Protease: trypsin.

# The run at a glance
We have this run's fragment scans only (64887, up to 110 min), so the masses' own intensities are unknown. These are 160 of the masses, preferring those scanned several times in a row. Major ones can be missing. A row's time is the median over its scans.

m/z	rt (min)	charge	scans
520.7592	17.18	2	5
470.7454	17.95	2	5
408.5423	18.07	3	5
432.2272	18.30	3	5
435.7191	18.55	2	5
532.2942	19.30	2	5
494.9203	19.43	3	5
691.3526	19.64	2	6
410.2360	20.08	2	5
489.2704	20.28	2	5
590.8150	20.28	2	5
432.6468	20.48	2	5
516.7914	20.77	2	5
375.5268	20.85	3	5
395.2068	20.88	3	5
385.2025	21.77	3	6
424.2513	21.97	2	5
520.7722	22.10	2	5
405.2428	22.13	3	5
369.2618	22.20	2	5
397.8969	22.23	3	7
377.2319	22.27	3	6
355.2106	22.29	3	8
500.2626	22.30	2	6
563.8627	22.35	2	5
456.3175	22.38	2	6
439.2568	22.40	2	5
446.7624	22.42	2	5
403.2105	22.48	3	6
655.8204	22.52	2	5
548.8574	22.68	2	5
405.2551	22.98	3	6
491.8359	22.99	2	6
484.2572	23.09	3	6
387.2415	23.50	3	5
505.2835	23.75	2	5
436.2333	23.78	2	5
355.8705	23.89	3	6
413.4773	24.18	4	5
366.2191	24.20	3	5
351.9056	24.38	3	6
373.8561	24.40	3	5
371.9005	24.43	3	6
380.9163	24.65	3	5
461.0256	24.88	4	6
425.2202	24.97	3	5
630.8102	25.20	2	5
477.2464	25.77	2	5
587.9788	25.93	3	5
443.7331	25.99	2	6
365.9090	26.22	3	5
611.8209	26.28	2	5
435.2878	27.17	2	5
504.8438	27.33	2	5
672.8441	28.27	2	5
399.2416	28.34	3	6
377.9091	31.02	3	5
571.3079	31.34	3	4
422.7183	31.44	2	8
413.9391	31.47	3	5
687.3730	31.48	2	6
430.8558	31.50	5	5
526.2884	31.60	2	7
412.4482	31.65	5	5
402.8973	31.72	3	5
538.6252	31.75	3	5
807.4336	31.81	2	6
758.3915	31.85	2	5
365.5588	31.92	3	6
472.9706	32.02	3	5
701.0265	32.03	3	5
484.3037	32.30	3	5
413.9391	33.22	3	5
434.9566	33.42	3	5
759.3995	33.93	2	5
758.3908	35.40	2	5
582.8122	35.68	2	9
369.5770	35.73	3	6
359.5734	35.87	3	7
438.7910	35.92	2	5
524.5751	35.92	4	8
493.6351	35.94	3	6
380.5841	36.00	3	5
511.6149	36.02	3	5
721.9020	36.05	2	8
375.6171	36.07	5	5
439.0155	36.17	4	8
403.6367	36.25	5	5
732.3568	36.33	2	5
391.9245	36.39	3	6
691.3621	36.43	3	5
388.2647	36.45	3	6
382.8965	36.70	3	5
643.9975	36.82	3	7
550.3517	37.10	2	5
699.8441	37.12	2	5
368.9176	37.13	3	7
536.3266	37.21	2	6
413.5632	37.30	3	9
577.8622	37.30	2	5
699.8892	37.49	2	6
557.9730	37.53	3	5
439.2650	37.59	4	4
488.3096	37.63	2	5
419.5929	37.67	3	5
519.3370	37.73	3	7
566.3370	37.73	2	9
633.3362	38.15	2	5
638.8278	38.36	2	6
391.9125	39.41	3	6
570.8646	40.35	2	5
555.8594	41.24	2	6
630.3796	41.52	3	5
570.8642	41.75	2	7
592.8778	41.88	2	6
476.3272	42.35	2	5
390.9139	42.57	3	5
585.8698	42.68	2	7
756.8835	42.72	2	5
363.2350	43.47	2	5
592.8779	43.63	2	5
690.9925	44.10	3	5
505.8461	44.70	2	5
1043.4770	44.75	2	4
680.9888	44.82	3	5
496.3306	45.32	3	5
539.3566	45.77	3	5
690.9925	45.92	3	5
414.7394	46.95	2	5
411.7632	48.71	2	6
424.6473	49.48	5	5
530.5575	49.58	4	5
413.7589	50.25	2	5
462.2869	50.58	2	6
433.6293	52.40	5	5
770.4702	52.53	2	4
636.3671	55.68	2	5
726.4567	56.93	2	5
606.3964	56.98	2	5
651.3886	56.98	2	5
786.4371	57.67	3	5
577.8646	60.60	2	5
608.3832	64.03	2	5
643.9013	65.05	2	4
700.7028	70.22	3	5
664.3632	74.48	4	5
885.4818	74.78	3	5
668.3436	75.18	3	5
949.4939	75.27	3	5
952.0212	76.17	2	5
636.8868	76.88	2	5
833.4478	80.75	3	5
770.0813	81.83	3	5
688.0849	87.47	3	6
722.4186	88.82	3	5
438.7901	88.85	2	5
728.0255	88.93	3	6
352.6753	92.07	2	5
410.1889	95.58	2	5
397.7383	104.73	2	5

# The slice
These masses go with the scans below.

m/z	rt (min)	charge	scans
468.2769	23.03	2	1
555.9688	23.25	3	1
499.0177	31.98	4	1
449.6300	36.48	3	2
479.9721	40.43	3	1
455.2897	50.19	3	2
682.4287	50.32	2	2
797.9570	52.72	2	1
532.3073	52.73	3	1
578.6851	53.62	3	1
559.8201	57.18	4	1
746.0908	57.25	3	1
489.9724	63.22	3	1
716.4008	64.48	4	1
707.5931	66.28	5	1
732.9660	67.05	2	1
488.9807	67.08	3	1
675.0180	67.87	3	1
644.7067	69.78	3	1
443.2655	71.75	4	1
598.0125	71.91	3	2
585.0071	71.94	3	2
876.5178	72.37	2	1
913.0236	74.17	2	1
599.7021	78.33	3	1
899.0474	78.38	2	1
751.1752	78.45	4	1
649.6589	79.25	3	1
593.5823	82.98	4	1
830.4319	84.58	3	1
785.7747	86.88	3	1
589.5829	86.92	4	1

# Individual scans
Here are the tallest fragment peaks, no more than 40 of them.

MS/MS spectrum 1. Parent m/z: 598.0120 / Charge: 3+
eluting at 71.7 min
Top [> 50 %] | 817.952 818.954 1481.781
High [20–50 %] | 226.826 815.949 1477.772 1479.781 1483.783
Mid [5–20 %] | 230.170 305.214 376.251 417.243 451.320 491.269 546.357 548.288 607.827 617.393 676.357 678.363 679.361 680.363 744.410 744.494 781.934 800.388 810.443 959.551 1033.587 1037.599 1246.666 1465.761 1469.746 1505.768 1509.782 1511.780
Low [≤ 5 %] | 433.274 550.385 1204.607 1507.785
Peptide candidates: no reliable match

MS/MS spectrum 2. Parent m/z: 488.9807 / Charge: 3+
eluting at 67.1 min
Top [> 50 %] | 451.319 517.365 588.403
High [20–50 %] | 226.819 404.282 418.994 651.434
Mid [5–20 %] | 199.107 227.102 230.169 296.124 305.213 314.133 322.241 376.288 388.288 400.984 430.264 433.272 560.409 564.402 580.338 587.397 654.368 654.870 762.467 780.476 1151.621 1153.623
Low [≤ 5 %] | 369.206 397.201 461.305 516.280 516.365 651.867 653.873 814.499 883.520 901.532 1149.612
Peptide candidates:
* [+304.2071]-VLAPESLK[+304.2071], 0.99
What each peak is: b(3) 588.403, y(1) 451.319, b(2) 517.365, b(1) 404.282, y(3) 651.434, int(PE) 227.102, y(2) 564.402, int(PES-18) 296.124, tag ion 305.213, int(PE-28) 199.107, y(4) 780.476, a(1) 376.288, int(PES) 314.133, y(4)-18 762.467, a(3) 560.409, y(5)-18^2 430.264, b(5) 814.499, b(6) 901.532, b(6)-18 883.520

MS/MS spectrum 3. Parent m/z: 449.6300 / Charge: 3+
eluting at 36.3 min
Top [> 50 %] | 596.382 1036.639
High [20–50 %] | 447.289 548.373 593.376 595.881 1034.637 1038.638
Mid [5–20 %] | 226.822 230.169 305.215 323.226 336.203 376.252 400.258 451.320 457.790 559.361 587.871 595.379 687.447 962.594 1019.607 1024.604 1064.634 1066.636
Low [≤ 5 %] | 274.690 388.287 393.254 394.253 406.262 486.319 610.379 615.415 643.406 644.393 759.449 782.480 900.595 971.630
Peptide candidates:
* [+304.2071]-AAPVRPK[+304.2071], 0.99
What each peak is: b(2) 447.289, y(2) 548.373, b(1) 376.252, y(1) 451.320, b(5)^2 400.258, tag ion 305.215, y(3)-17 687.447, y(5) 900.595, y(2)^2 274.690, b(4) 643.406, b(5)-17 782.480, y(6)^2 486.319, y(6) 971.630, a(4) 615.415

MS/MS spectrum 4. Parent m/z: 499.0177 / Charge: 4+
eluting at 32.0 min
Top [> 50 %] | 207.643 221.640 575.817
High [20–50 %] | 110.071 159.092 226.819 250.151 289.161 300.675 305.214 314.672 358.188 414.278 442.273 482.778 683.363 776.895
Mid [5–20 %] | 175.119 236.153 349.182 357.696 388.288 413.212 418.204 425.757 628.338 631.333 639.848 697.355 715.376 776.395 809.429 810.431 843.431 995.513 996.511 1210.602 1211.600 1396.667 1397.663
Peptide candidates:
* [+304.2071]-HGESQWNK[+304.2071]ENR, 0.99
What each peak is: b(1)^2 221.640, y(6)^2 575.817, b(2)^2 250.151, b(1) 442.273, b(3)^2 314.672, y(5)^2 482.778, y(8)^2 683.363, y(2) 289.161, tag ion 305.214, immonium H 110.071, a(1) 414.278, immonium W 159.092, b(4)^2 358.188, y(10)^2+i 776.895, b(5)-18^2 413.212, y(10)^2 776.395, b(3) 628.338, b(4)-18^2 349.182, y(7)-17^2 631.333, b(5) 843.431, y(1) 175.119, b(4)-18 697.355, b(4) 715.376, y(7)^2 639.848, y(3) 418.204, y(4)^2 425.757

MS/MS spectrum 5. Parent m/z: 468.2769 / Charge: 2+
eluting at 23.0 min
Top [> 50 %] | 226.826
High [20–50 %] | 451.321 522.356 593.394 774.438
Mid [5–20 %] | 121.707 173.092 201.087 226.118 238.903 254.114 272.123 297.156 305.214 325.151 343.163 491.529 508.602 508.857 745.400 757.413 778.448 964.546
Peptide candidates:
* EAAAAAK[+304.2071], 0.99
What each peak is: y(2) 522.356, y(3) 593.394, y(1) 451.321, b(2) 201.087, b(4)-18 325.151, b(3) 272.123, tag ion 305.214, a(2) 173.092, b(3)-18 254.114, b(4) 343.163

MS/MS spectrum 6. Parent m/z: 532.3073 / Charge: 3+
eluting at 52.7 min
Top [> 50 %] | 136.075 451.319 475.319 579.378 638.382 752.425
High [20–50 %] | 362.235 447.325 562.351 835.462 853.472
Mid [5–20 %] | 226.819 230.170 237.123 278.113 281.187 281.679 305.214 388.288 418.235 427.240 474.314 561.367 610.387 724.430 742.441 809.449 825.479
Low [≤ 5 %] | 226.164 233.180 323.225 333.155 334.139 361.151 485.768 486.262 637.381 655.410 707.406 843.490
Peptide candidates:
* [+304.2071]-GIYNTYQK[+304.2071], 0.99
What each peak is: b(2) 475.319, immonium Y 136.075, y(1) 451.319, b(3) 638.382, y(2) 579.378, b(4) 752.425, y(2)-17 562.351, b(1) 362.235, a(2) 447.325, b(5)-18 835.462, b(5) 853.472, y(3) 742.441, y(2)-18 561.367, tag ion 305.214, a(3) 610.387, y(2)-17^2 281.679, int(YN) 278.113, y(4)-18 825.479, y(3)-18 724.430, y(1)^2 226.164, y(4) 843.490

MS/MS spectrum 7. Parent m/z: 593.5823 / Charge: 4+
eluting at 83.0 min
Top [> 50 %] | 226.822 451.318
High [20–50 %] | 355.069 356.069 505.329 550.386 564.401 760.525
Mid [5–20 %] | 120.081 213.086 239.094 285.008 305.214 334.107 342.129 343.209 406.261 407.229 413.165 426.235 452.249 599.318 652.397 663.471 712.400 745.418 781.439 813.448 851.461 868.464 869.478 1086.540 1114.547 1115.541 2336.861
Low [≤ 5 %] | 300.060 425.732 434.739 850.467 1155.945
Peptide candidates:
* [+304.2071]-M[+15.9949]FITGESPDEALPVLK[+304.2071], 0.99
What each peak is: y(1) 451.318, y(2) 564.401, y(4) 760.525, b(2) 599.318, y(3) 663.471, b(1) 452.249, tag ion 305.214, immonium F 120.081, int(PDEA) 413.165, b(3) 712.400, int(PDE) 342.129, b(7) 1086.540, b(4) 813.448

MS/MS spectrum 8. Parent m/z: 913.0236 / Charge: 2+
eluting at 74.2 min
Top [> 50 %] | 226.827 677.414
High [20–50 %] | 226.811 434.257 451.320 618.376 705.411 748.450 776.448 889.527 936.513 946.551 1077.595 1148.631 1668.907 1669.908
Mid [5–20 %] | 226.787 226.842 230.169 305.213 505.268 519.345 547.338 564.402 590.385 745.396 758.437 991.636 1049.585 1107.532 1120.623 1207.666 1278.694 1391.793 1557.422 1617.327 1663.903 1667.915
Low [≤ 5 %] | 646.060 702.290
Peptide candidates:
* [+304.2071]-ELASALGMAPEK[+304.2071], 0.99
What each peak is: y(3) 677.414, y(1) 451.320, b(7) 946.551, b(9) 1148.631, b(1) 434.257, y(4) 748.450, b(6) 889.527, b(8) 1077.595, y(6) 936.513, b(5) 776.448, b(4) 705.411, b(3) 618.376, b(2) 547.338, y(7) 1049.585, tag ion 305.213, y(8) 1120.623, b(5)-18 758.437, a(2) 519.345, y(9) 1207.666, a(3) 590.385, y(10) 1278.694, y(11) 1391.793

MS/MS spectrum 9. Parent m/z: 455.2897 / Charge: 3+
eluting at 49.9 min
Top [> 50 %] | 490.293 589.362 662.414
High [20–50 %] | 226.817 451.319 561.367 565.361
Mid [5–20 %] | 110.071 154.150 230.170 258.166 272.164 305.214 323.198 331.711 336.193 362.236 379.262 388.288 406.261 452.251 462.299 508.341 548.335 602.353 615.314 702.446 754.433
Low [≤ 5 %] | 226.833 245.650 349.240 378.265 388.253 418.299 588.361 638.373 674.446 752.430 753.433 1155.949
Peptide candidates:
* [+304.2071]-GQVIPNK[+304.2071], 0.99
What each peak is: b(2) 490.293, b(3) 589.362, y(3) 662.414, y(2) 565.361, y(1) 451.319, a(3) 561.367, y(3)^2 331.711, tag ion 305.214, b(1) 362.236, a(2) 462.299, b(4) 702.446, y(2)-17 548.335, y(3)-17^2 323.198, a(4) 674.446, y(4)^2 388.253

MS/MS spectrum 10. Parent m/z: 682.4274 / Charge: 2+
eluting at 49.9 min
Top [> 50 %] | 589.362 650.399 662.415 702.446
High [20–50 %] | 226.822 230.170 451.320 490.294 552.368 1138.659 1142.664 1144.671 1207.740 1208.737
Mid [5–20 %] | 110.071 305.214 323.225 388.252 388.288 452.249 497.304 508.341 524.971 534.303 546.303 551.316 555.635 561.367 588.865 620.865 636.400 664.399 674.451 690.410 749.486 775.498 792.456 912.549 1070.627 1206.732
Same neutral mass as scan 9, in a different charge state and at about the same time. Shared peaks include that scan's b(2), b(3), b(4), y(1), y(3) and y(4)^2.
Peptide candidates:
* [+304.2071]-GQVIPNK[+304.2071], 0.80
* other, 0.20
What each peak is: y(3) 662.415, b(4) 702.446, b(3) 589.362, y(1) 451.320, b(2) 490.294, y(4) 775.498, tag ion 305.214, a(3) 561.367, a(4) 674.451, y(4)^2 388.252

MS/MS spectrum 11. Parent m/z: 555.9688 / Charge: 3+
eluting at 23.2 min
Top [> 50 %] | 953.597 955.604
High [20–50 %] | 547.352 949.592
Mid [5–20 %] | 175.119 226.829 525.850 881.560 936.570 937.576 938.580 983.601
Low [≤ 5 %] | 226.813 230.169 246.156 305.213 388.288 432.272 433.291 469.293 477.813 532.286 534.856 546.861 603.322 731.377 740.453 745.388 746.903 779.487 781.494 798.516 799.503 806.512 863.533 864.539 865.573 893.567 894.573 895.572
Peptide candidates: none found

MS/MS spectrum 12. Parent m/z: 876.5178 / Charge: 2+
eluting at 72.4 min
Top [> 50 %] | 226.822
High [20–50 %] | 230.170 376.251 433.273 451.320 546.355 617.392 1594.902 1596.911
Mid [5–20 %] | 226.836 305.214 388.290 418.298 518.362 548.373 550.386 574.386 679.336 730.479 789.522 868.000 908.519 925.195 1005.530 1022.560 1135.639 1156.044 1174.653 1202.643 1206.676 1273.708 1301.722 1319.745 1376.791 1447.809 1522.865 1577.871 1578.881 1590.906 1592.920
Peptide candidates:
* [+304.2071]-AGIALND[-18.0106]NFVK[+304.2071], 0.85
* other, 0.15
What each peak is: y(1) 451.320, b(4) 617.392, b(1) 376.251, b(3) 546.355, b(2) 433.273, y(6) 1022.560, b(10) 1301.722, a(9) 1174.653, b(5) 730.479, y(10) 1376.791, y(8) 1206.676, a(3) 518.362, y(7) 1135.639, tag ion 305.214, b(9) 1202.643, y(2) 550.386, y(5) 908.519, y(6)-17 1005.530, y(9) 1319.745, parent-17^2 868.000

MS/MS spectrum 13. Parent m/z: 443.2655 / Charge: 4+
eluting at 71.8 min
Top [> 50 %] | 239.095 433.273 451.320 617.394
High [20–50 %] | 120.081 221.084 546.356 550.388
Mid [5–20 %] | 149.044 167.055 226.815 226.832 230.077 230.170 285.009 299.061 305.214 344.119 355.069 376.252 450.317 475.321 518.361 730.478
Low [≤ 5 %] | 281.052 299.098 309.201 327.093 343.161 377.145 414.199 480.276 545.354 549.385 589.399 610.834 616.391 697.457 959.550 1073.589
Against scan 12, this peptide measures about 18.01 Da heavier. Shared peaks include that scan's b(1), b(2), b(3), b(4), b(5), y(1) and y(2).
Peptide candidates:
* [+304.2071]-AGIALNDNFVK[+304.2071], 0.99
What each peak is: y(1) 451.320, b(4) 617.394, b(2) 433.273, b(3) 546.356, immonium F 120.081, y(2) 550.388, b(5) 730.478, a(3) 518.361, b(1) 376.252, int(ND) 230.077, int(NDN) 344.119, tag ion 305.214, b(7) 959.550, y(3) 697.457, int(LND) 343.161, int(ALND) 414.199, int(DNF) 377.145, a(4) 589.399, b(8) 1073.589

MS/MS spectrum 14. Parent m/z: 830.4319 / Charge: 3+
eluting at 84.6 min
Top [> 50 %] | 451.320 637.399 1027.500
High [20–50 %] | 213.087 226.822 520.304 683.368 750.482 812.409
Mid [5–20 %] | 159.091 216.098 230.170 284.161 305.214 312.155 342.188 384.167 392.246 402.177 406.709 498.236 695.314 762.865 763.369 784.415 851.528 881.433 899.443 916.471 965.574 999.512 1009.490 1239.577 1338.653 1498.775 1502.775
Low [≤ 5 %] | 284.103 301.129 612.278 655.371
Peptide candidates:
* [+304.2071]-SQYESQPDVWNTLWK[+304.2071], 0.90
What each peak is: y(2) 637.399, y(1) 451.320, b(6) 1027.500, b(4) 812.409, b(3) 683.368, b(2) 520.304, y(3) 750.482, int(PD) 213.087, immonium W 159.091, b(6)-18 1009.490, int(PDV) 312.155, b(5) 899.443, y(4) 851.528, b(9) 1338.653, b(8) 1239.577, a(6) 999.512, int(SQ) 216.098, y(5) 965.574, int(WNT-18) 384.167, a(4) 784.415, b(1) 392.246, int(WNT) 402.177, tag ion 305.214, int(PDVW) 498.236, b(5)-18 881.433, a(3) 655.371, int(PDVWN) 612.278, int(WN) 301.129

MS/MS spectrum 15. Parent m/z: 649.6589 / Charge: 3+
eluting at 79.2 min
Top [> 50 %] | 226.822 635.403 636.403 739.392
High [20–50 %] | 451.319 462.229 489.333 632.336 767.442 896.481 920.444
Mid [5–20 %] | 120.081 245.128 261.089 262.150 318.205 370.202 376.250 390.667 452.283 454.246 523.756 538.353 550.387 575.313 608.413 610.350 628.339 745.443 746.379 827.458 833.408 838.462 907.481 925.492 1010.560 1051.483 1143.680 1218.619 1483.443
Peptide candidates:
* [+304.2071]-ALFMEMSSNGIAESR, 0.99
What each peak is: b(3) 636.403, b(5) 896.481, b(2) 489.333, b(4) 767.442, y(9) 920.444, y(4) 462.229, y(6) 632.336, y(8) 833.408, y(2) 262.150, y(2)-17 245.128, y(10) 1051.483, immonium F 120.081, a(3) 608.413, y(7) 746.379, b(1) 376.250, y(5) 575.313, int(ME) 261.089

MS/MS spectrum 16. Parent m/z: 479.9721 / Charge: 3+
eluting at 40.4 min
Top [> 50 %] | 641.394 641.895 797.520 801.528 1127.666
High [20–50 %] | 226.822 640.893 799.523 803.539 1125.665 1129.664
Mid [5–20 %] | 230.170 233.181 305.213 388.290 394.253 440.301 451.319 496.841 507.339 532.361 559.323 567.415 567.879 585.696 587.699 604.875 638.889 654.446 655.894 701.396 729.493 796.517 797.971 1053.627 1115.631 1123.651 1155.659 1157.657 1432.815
Peptide candidates:
* [+304.2071]-K[+304.2071]AALAAER, 0.90
What each peak is: b(5)^2 532.361, tag ion 305.213, b(4)^2 496.841, b(3)^2 440.301, b(6)^2 567.879, y(7) 701.396, y(5) 559.323

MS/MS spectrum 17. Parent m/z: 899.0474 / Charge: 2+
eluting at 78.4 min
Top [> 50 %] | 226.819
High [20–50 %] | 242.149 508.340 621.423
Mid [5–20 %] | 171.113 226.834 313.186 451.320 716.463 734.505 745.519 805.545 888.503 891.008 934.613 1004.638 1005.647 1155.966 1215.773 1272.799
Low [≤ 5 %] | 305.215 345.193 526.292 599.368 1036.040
Peptide candidates:
* AVAAVNGPIAQALIGK[+304.2071], 0.50
* AVAAVNGPIAQAILGK[+304.2071], 0.50
Leucine and isoleucine cannot be told apart here.
What each peak is (first sequence): y(2) 508.340, y(3) 621.423, b(3) 242.149, y(4) 734.505, y(1) 451.320, b(4) 313.186, y(5) 805.545, y(7)+i 1005.647, y(7) 1004.638, b(2) 171.113, b(6) 526.292, tag ion 305.215

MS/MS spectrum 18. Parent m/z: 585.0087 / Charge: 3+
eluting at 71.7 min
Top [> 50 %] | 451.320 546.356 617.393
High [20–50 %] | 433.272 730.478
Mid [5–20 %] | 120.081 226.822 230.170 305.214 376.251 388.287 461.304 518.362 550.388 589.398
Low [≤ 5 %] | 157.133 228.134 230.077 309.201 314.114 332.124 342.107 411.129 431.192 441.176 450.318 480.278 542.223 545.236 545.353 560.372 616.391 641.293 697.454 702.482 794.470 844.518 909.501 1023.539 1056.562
Compared with scan 13, this peptide measures about 17.03 Da lighter. Recurring here: scan 13's b(1), b(2), b(3), b(4), b(5), y(1), y(2) and y(3). Shifted by that mass: scan 13's b(8) to 1056.562.
Peptide candidates:
* [+304.2071]-AGIALNDN[-17.0265]FVK[+304.2071], 0.75
* other, 0.25
What each peak is: b(4) 617.393, y(1) 451.320, b(3) 546.356, b(2) 433.272, b(5) 730.478, a(3) 518.362, y(2) 550.388, b(1) 376.251, tag ion 305.214, immonium F 120.081, a(4) 589.398, b(6) 844.518, int(ND) 230.077, b(8) 1056.562, y(5) 909.501, y(6) 1023.539, y(4) 794.470, int(LN) 228.134, a(5) 702.482, y(3) 697.454

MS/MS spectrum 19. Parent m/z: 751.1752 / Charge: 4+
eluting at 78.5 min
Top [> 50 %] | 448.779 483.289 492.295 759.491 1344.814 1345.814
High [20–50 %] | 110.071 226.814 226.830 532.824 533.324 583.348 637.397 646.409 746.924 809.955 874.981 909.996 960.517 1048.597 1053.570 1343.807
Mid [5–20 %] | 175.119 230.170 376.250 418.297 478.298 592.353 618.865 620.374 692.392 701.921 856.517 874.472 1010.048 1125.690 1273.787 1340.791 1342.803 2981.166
Peptide candidates:
* [+304.2071]-LDLLHSVTAESEEPLSAGQIK[+304.2071]R, 0.99
What each peak is: b(4) 759.491, b(6)^2 492.295, b(6)-18^2 483.289, b(5)^2 448.779, immonium H 110.071, y(15)^2 960.517, b(3) 646.409, y(9)^2 637.397, y(12)^2 809.955, b(2) 533.324, y(14)^2 909.996, b(8)-18^2 583.348, y(13)^2+i 874.981, b(7)-18^2 532.824, parent-17^4 746.924, y(17)^2 1053.570, y(9) 1273.787, y(16)^2 1010.048, y(10)^2 701.921, y(13)^2 874.472, b(8)^2 592.353, y(1) 175.119, b(1) 418.297, b(10)^2 692.392, b(9)-18^2 618.865

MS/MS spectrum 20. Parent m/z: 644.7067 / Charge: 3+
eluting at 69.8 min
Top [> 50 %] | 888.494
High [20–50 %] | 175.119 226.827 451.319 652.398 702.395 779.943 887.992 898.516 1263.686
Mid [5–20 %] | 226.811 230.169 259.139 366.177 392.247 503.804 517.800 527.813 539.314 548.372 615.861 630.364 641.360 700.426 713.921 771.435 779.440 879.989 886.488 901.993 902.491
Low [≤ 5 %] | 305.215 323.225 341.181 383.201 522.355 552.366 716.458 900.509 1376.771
Peptide candidates:
* [+304.2071]-SFIPERPVPVMVTR, 0.99
What each peak is: y(8) 898.516, b(3) 652.398, y(11)-17 1263.686, y(1) 175.119, y(6) 702.395, b(11)^2+i 779.943, b(2) 539.314, b(11)^2 779.440, y(9)^2 527.813, b(10)^2 713.921, b(6)^2 517.800, b(8)^2 615.861, y(2)-17 259.139, b(1) 392.247, tag ion 305.215, y(12)-17 1376.771, int(PER) 383.201

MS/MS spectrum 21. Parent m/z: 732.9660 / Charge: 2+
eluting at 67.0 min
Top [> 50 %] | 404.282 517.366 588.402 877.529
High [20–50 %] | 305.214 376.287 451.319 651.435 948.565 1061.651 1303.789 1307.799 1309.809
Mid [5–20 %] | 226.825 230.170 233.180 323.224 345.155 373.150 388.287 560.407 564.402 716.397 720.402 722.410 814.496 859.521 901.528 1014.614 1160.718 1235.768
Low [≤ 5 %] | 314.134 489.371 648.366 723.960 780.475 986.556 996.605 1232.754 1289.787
The same neutral mass as scan 2, at another charge and at about the same time. Shared peaks include scan 2's b(2), b(3), b(5), b(6), y(1), y(2), y(3) and y(4).
Peptide candidates:
* [+304.2071]-VLAPESLK[+304.2071], 0.99
What each peak is: y(5) 877.529, b(3) 588.402, b(1) 404.282, b(2) 517.366, y(1) 451.319, y(7) 1061.651, y(6) 948.565, a(1) 376.287, y(3) 651.435, tag ion 305.214, y(2) 564.402, b(6) 901.528, b(7) 1014.614, b(5) 814.496, a(3) 560.407, y(5)-18 859.521, parent-18^2 723.960, b(7)-18 996.605, a(2) 489.371, int(PES) 314.134, y(4) 780.475

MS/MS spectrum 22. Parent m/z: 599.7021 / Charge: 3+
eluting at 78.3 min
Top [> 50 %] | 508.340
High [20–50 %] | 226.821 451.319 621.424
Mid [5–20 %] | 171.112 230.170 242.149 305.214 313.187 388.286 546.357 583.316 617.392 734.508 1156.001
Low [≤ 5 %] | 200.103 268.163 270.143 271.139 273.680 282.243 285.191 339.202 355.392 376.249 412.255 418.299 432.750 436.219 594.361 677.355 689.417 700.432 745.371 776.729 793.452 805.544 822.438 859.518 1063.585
Peptide candidates:
* AVAAVNGPIAQALIGK[+304.2071], 0.50
* AVAAVNGPIAQAILGK[+304.2071], 0.50
Leucine and isoleucine cannot be told apart here.
What each peak is (first sequence): y(2) 508.340, y(3) 621.424, y(1) 451.319, b(4) 313.187, b(3) 242.149, b(2) 171.112, y(4) 734.508, tag ion 305.214, b(7) 583.316, y(5) 805.544, a(4) 285.191, b(5) 412.255, b(9) 793.452, b(12) 1063.585, int(GPIA) 339.202, int(AQ) 200.103, int(GPI) 268.163, int(PIAQAL) 594.361, int(VNG) 271.139

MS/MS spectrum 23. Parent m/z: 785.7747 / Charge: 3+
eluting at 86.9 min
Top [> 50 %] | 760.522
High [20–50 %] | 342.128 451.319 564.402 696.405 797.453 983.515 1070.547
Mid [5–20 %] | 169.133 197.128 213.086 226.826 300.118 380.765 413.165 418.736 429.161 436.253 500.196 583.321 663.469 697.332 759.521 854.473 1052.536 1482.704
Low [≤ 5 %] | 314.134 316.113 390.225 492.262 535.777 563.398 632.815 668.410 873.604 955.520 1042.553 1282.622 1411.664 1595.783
Compared with scan 7, the neutral mass is about 16.00 Da lighter. The peaks in common include that scan's y(1), y(2), y(3) and y(4). Moved by the same mass: scan 7's b(1) to 436.253, b(2) to 583.321, b(3) to 696.405, b(4) to 797.453, b(7) to 1070.547.
Peptide candidates:
* [+304.2071]-MFITGESPDEALPVLK[+304.2071], 0.99
What each peak is: y(4) 760.522, b(7) 1070.547, y(2) 564.402, b(6) 983.515, y(1) 451.319, b(3) 696.405, int(PDE) 342.128, b(4) 797.453, b(2) 583.321, int(PDEA) 413.165, y(4)^2 380.765, y(3) 663.469, int(PV-28) 169.133, int(PD) 213.086, int(PV) 197.128, b(7)-18 1052.536, b(5) 854.473, b(1) 436.253, int(ESPD) 429.161, b(11) 1482.704, int(SPD) 300.118, a(6) 955.520, a(7) 1042.553, int(ESP) 314.134, y(5) 873.604, b(9) 1282.622, b(12) 1595.783, b(10) 1411.664, a(3) 668.410, int(DEA) 316.113

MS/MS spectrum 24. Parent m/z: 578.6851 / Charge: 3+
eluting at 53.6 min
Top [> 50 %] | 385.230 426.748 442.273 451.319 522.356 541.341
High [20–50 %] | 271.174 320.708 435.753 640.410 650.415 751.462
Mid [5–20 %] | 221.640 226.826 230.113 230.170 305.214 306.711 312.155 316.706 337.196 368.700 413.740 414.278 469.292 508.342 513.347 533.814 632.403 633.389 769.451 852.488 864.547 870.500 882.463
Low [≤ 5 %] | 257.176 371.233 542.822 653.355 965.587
Peptide candidates:
* [+304.2071]-HVVETLTQAK[+304.2071], 0.99
What each peak is: b(5)-18^2 426.748, y(2) 522.356, b(1) 442.273, b(4)^2 385.230, y(1) 451.319, b(2) 541.341, b(5)^2 435.753, b(3)^2 320.708, y(4) 751.462, b(2)^2 271.174, b(3) 640.410, y(3) 650.415, b(4) 769.451, y(3)-17 633.389, b(1)^2 221.640, b(7)-18^2 533.814, b(5)-18 852.488, b(5) 870.500, tag ion 305.214, a(1) 414.278, int(TQ) 230.113, a(2) 513.347, y(5) 864.547, y(3)-18 632.403, y(6) 965.587, b(7)^2 542.822

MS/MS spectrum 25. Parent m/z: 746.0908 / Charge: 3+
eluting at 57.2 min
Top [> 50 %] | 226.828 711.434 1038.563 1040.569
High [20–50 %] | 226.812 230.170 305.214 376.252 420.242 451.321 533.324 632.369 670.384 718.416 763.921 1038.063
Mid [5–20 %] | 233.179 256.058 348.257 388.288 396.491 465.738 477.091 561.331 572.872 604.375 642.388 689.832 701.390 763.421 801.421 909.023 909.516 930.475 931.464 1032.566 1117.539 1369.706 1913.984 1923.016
Peptide candidates:
* [+304.2071]-DLHMEYK[+304.2071]PYK[+304.2071], 0.99
What each peak is: y(3) 711.434, y(1) 451.321, b(1) 420.242, tag ion 305.214, b(3) 670.384, b(7)^2+i 763.921, y(6)^2 718.416, b(2) 533.324, b(4) 801.421, b(7)^2 763.421, a(3) 642.388, b(5) 930.475, y(9)^2+i 909.516, y(9)^2 909.023, b(5)^2 465.738

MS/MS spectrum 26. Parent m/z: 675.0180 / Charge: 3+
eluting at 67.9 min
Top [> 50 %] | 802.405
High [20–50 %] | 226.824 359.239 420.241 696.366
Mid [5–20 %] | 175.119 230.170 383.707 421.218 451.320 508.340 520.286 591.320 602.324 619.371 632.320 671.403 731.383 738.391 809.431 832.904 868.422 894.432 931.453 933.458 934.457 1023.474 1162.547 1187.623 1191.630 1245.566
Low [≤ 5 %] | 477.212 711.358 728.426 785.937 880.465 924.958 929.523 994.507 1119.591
Peptide candidates:
* [+304.2071]-DPDVIREYEQDALR, 0.99
What each peak is: y(13)^2 802.405, y(11)^2 696.366, b(1) 420.241, y(3) 359.239, b(11)^2 832.904, b(3) 632.320, y(1) 175.119, y(8) 1023.474, b(4) 731.383, b(12)^2 868.422, y(7) 894.432, y(5) 602.324, y(9)-17 1162.547, b(13)^2 924.958, b(9)^2 711.358

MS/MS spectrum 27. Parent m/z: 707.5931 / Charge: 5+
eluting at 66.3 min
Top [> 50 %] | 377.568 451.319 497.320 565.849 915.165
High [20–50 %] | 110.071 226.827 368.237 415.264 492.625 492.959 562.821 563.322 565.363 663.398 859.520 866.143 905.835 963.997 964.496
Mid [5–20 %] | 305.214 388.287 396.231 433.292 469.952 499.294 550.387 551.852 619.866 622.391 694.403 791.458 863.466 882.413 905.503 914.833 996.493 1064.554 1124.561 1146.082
Peptide candidates:
* [+304.2071]-QK[+304.2071]QHLYSISDEQLRPYFPENK[+304.2071] with an M+1 precursor, 0.90
What each peak is: b(3)^2 497.320, b(4)^3 377.568, b(4)^2 565.849, b(17)^3+i 915.165, y(1) 451.319, y(2) 565.363, y(13)^2+i 964.496, immonium H 110.071, b(5)^3 415.264, y(13)^2 963.997, b(2)^2 433.292, y(4) 791.458, b(5)^2 622.391, b(17)^3 914.833, y(3) 694.403, y(4)^2 396.231, tag ion 305.214

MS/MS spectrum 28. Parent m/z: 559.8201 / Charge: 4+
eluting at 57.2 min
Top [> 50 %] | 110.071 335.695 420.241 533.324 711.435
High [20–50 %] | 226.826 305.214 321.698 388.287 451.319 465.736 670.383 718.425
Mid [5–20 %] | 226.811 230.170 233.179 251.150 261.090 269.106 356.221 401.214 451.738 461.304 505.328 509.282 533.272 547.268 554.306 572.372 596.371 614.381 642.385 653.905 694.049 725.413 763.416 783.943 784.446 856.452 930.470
The same neutral mass as scan 25, in a different charge state and at about the same time. Shared peaks include that scan's b(2), b(3), b(5), b(5)^2, b(7)^2, y(1), y(3) and y(6)^2.
Peptide candidates:
* [+304.2071]-DLHMEYK[+304.2071]PYK[+304.2071], 0.99
What each peak is: b(2) 533.324, y(3) 711.435, b(1) 420.241, b(3)^2 335.695, immonium H 110.071, b(5)^2 465.736, tag ion 305.214, b(3) 670.383, y(1) 451.319, y(6)^2 718.425, y(4)^2 572.372, b(4)^2 401.214, y(2) 614.381, y(5)^2 653.905, y(7)^2+i 784.446, b(7)^3 509.282, int(LH) 251.150, int(EYK[+304.2071]) 725.413, y(7)^2 783.943, y(2)-18 596.371, int(MEYK[+304.2071]) 856.452, y(3)^2 356.221, a(2) 505.328, b(6)^2 547.268, b(7)^2 763.416, a(3) 642.385, b(5) 930.470, int(ME) 261.090, int(HM) 269.106

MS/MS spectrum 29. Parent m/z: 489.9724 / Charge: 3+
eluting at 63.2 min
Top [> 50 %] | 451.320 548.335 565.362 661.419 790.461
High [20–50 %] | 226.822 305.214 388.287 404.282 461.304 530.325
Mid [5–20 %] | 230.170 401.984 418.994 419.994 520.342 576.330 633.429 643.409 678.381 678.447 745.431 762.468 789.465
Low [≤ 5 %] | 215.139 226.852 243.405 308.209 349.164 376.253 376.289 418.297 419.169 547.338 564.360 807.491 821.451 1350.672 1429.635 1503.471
Peptide candidates:
* [+304.2071]-VGSLEINK[+304.2071], 0.99
What each peak is: b(3) 548.335, b(5) 790.461, y(2) 565.362, b(4) 661.419, y(1) 451.320, b(3)-18 530.325, b(2) 461.304, tag ion 305.214, b(1) 404.282, y(3) 678.447, a(4) 633.429, a(3) 520.342, a(5) 762.468, b(4)-18 643.409, y(4) 807.491, a(1) 376.289

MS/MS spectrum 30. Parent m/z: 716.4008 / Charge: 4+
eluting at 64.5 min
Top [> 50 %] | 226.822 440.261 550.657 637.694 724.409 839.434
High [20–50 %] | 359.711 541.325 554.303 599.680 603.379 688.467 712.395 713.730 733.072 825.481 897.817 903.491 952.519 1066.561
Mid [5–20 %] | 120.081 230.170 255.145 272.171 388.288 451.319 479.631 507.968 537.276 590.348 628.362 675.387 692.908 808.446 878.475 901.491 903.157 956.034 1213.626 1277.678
Peptide candidates:
* [+304.2071]-RAADNK[+304.2071]SLGQFNLDGINPAPR, 0.99
What each peak is: b(12)^3 637.694, y(7) 724.409, y(8) 839.434, y(4) 440.261, b(10)^3 550.657, y(5) 554.303, b(10)^2 825.481, b(4)^2 359.711, b(14)^3 713.730, y(9) 952.519, y(10) 1066.561, b(11)^3 599.680, b(12)^2 956.034, b(13)^3 675.387, y(11) 1213.626, y(2)-17 255.145, b(17)^3 808.446, immonium F 120.081, y(2) 272.171, y(5)-17 537.276, b(9)^3 507.968

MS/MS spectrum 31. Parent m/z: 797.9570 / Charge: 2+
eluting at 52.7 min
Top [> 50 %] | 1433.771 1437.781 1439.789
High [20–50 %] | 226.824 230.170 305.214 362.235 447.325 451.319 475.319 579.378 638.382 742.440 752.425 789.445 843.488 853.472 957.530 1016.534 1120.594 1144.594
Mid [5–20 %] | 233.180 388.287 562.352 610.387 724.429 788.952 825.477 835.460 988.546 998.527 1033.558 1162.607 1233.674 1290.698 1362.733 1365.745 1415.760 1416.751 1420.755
The same neutral mass as scan 6, in a different charge state and at about the same time. Shared peaks include that scan's b(2), b(3), b(4), b(5), y(1), y(2), y(3) and y(4).
Peptide candidates:
* [+304.2071]-GIYNTYQK[+304.2071], 0.99
What each peak is: b(2) 475.319, y(1) 451.319, b(1) 362.235, b(4) 752.425, b(5) 853.472, y(2) 579.378, y(3) 742.440, b(3) 638.382, b(7) 1144.594, y(6) 1120.594, y(4) 843.488, y(5) 957.530, b(6) 1016.534, tag ion 305.214, a(2) 447.325, parent-17^2 789.445, y(4)-18 825.477, a(6) 988.546, b(6)-18 998.527, y(2)-17 562.352, a(3) 610.387, y(7) 1233.674, b(5)-18 835.460, y(3)-18 724.429, parent-18^2 788.952

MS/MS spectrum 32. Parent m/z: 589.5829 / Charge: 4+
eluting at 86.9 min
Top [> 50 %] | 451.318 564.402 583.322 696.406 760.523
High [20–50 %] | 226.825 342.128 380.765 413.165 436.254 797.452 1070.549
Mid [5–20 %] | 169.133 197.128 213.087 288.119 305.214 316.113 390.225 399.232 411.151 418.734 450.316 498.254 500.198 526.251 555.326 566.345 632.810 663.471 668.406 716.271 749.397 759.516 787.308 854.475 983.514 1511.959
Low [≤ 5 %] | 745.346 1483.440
The same neutral mass as scan 23, in a different charge state and at about the same time. Recurring here: that scan's b(5), b(6), b(7), y(1), y(2), y(3), y(4) and y(4)^2.
Peptide candidates:
* [+304.2071]-MFITGESPDEALPVLK[+304.2071], 0.99
What each peak is: y(2) 564.402, b(2) 583.322, y(1) 451.318, y(4) 760.523, b(3) 696.406, b(1) 436.254, int(PDE) 342.128, y(4)^2 380.765, b(4) 797.452, b(7) 1070.549, int(PDEA) 413.165, int(PV-28) 169.133, int(PV) 197.128, y(3) 663.471, b(6) 983.514, int(PD) 213.087, b(5) 854.475, a(2) 555.326, int(DEA) 316.113, a(3) 668.406, tag ion 305.214, int(PDEAL) 526.251, int(TGE) 288.119

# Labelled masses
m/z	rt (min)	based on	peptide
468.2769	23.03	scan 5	EAAAAAK[+304.2071]
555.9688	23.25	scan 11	unknown
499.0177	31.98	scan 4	[+304.2071]-HGESQWNK[+304.2071]ENR
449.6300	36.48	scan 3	[+304.2071]-AAPVRPK[+304.2071]
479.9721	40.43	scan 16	[+304.2071]-K[+304.2071]AALAAER
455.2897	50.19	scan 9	[+304.2071]-GQVIPNK[+304.2071]
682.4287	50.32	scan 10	[+304.2071]-GQVIPNK[+304.2071] (uncertain)
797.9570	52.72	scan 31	[+304.2071]-GIYNTYQK[+304.2071]
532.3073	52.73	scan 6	[+304.2071]-GIYNTYQK[+304.2071]
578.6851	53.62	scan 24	[+304.2071]-HVVETLTQAK[+304.2071]
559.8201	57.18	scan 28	[+304.2071]-DLHMEYK[+304.2071]PYK[+304.2071]
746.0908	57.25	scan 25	[+304.2071]-DLHMEYK[+304.2071]PYK[+304.2071]
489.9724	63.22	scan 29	[+304.2071]-VGSLEINK[+304.2071]
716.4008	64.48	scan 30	[+304.2071]-RAADNK[+304.2071]SLGQFNLDGINPAPR
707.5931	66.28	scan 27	[+304.2071]-QK[+304.2071]QHLYSISDEQLRPYFPENK[+304.2071] with an M+1 precursor
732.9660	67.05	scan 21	[+304.2071]-VLAPESLK[+304.2071]
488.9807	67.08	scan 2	[+304.2071]-VLAPESLK[+304.2071]
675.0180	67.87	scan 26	[+304.2071]-DPDVIREYEQDALR
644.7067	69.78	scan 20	[+304.2071]-SFIPERPVPVMVTR
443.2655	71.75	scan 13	[+304.2071]-AGIALNDNFVK[+304.2071]
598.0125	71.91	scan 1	unknown
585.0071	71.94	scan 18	[+304.2071]-AGIALNDN[-17.0265]FVK[+304.2071] (uncertain)
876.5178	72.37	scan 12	[+304.2071]-AGIALND[-18.0106]NFVK[+304.2071]
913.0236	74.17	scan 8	[+304.2071]-ELASALGMAPEK[+304.2071]
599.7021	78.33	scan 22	AVAAVNGPIAQALIGK[+304.2071] (I or L uncertain)
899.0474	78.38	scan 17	AVAAVNGPIAQALIGK[+304.2071] (I or L uncertain)
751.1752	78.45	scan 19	[+304.2071]-LDLLHSVTAESEEPLSAGQIK[+304.2071]R
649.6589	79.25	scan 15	[+304.2071]-ALFMEMSSNGIAESR
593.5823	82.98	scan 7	[+304.2071]-M[+15.9949]FITGESPDEALPVLK[+304.2071]
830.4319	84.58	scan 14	[+304.2071]-SQYESQPDVWNTLWK[+304.2071]
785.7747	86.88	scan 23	[+304.2071]-MFITGESPDEALPVLK[+304.2071]
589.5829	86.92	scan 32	[+304.2071]-MFITGESPDEALPVLK[+304.2071]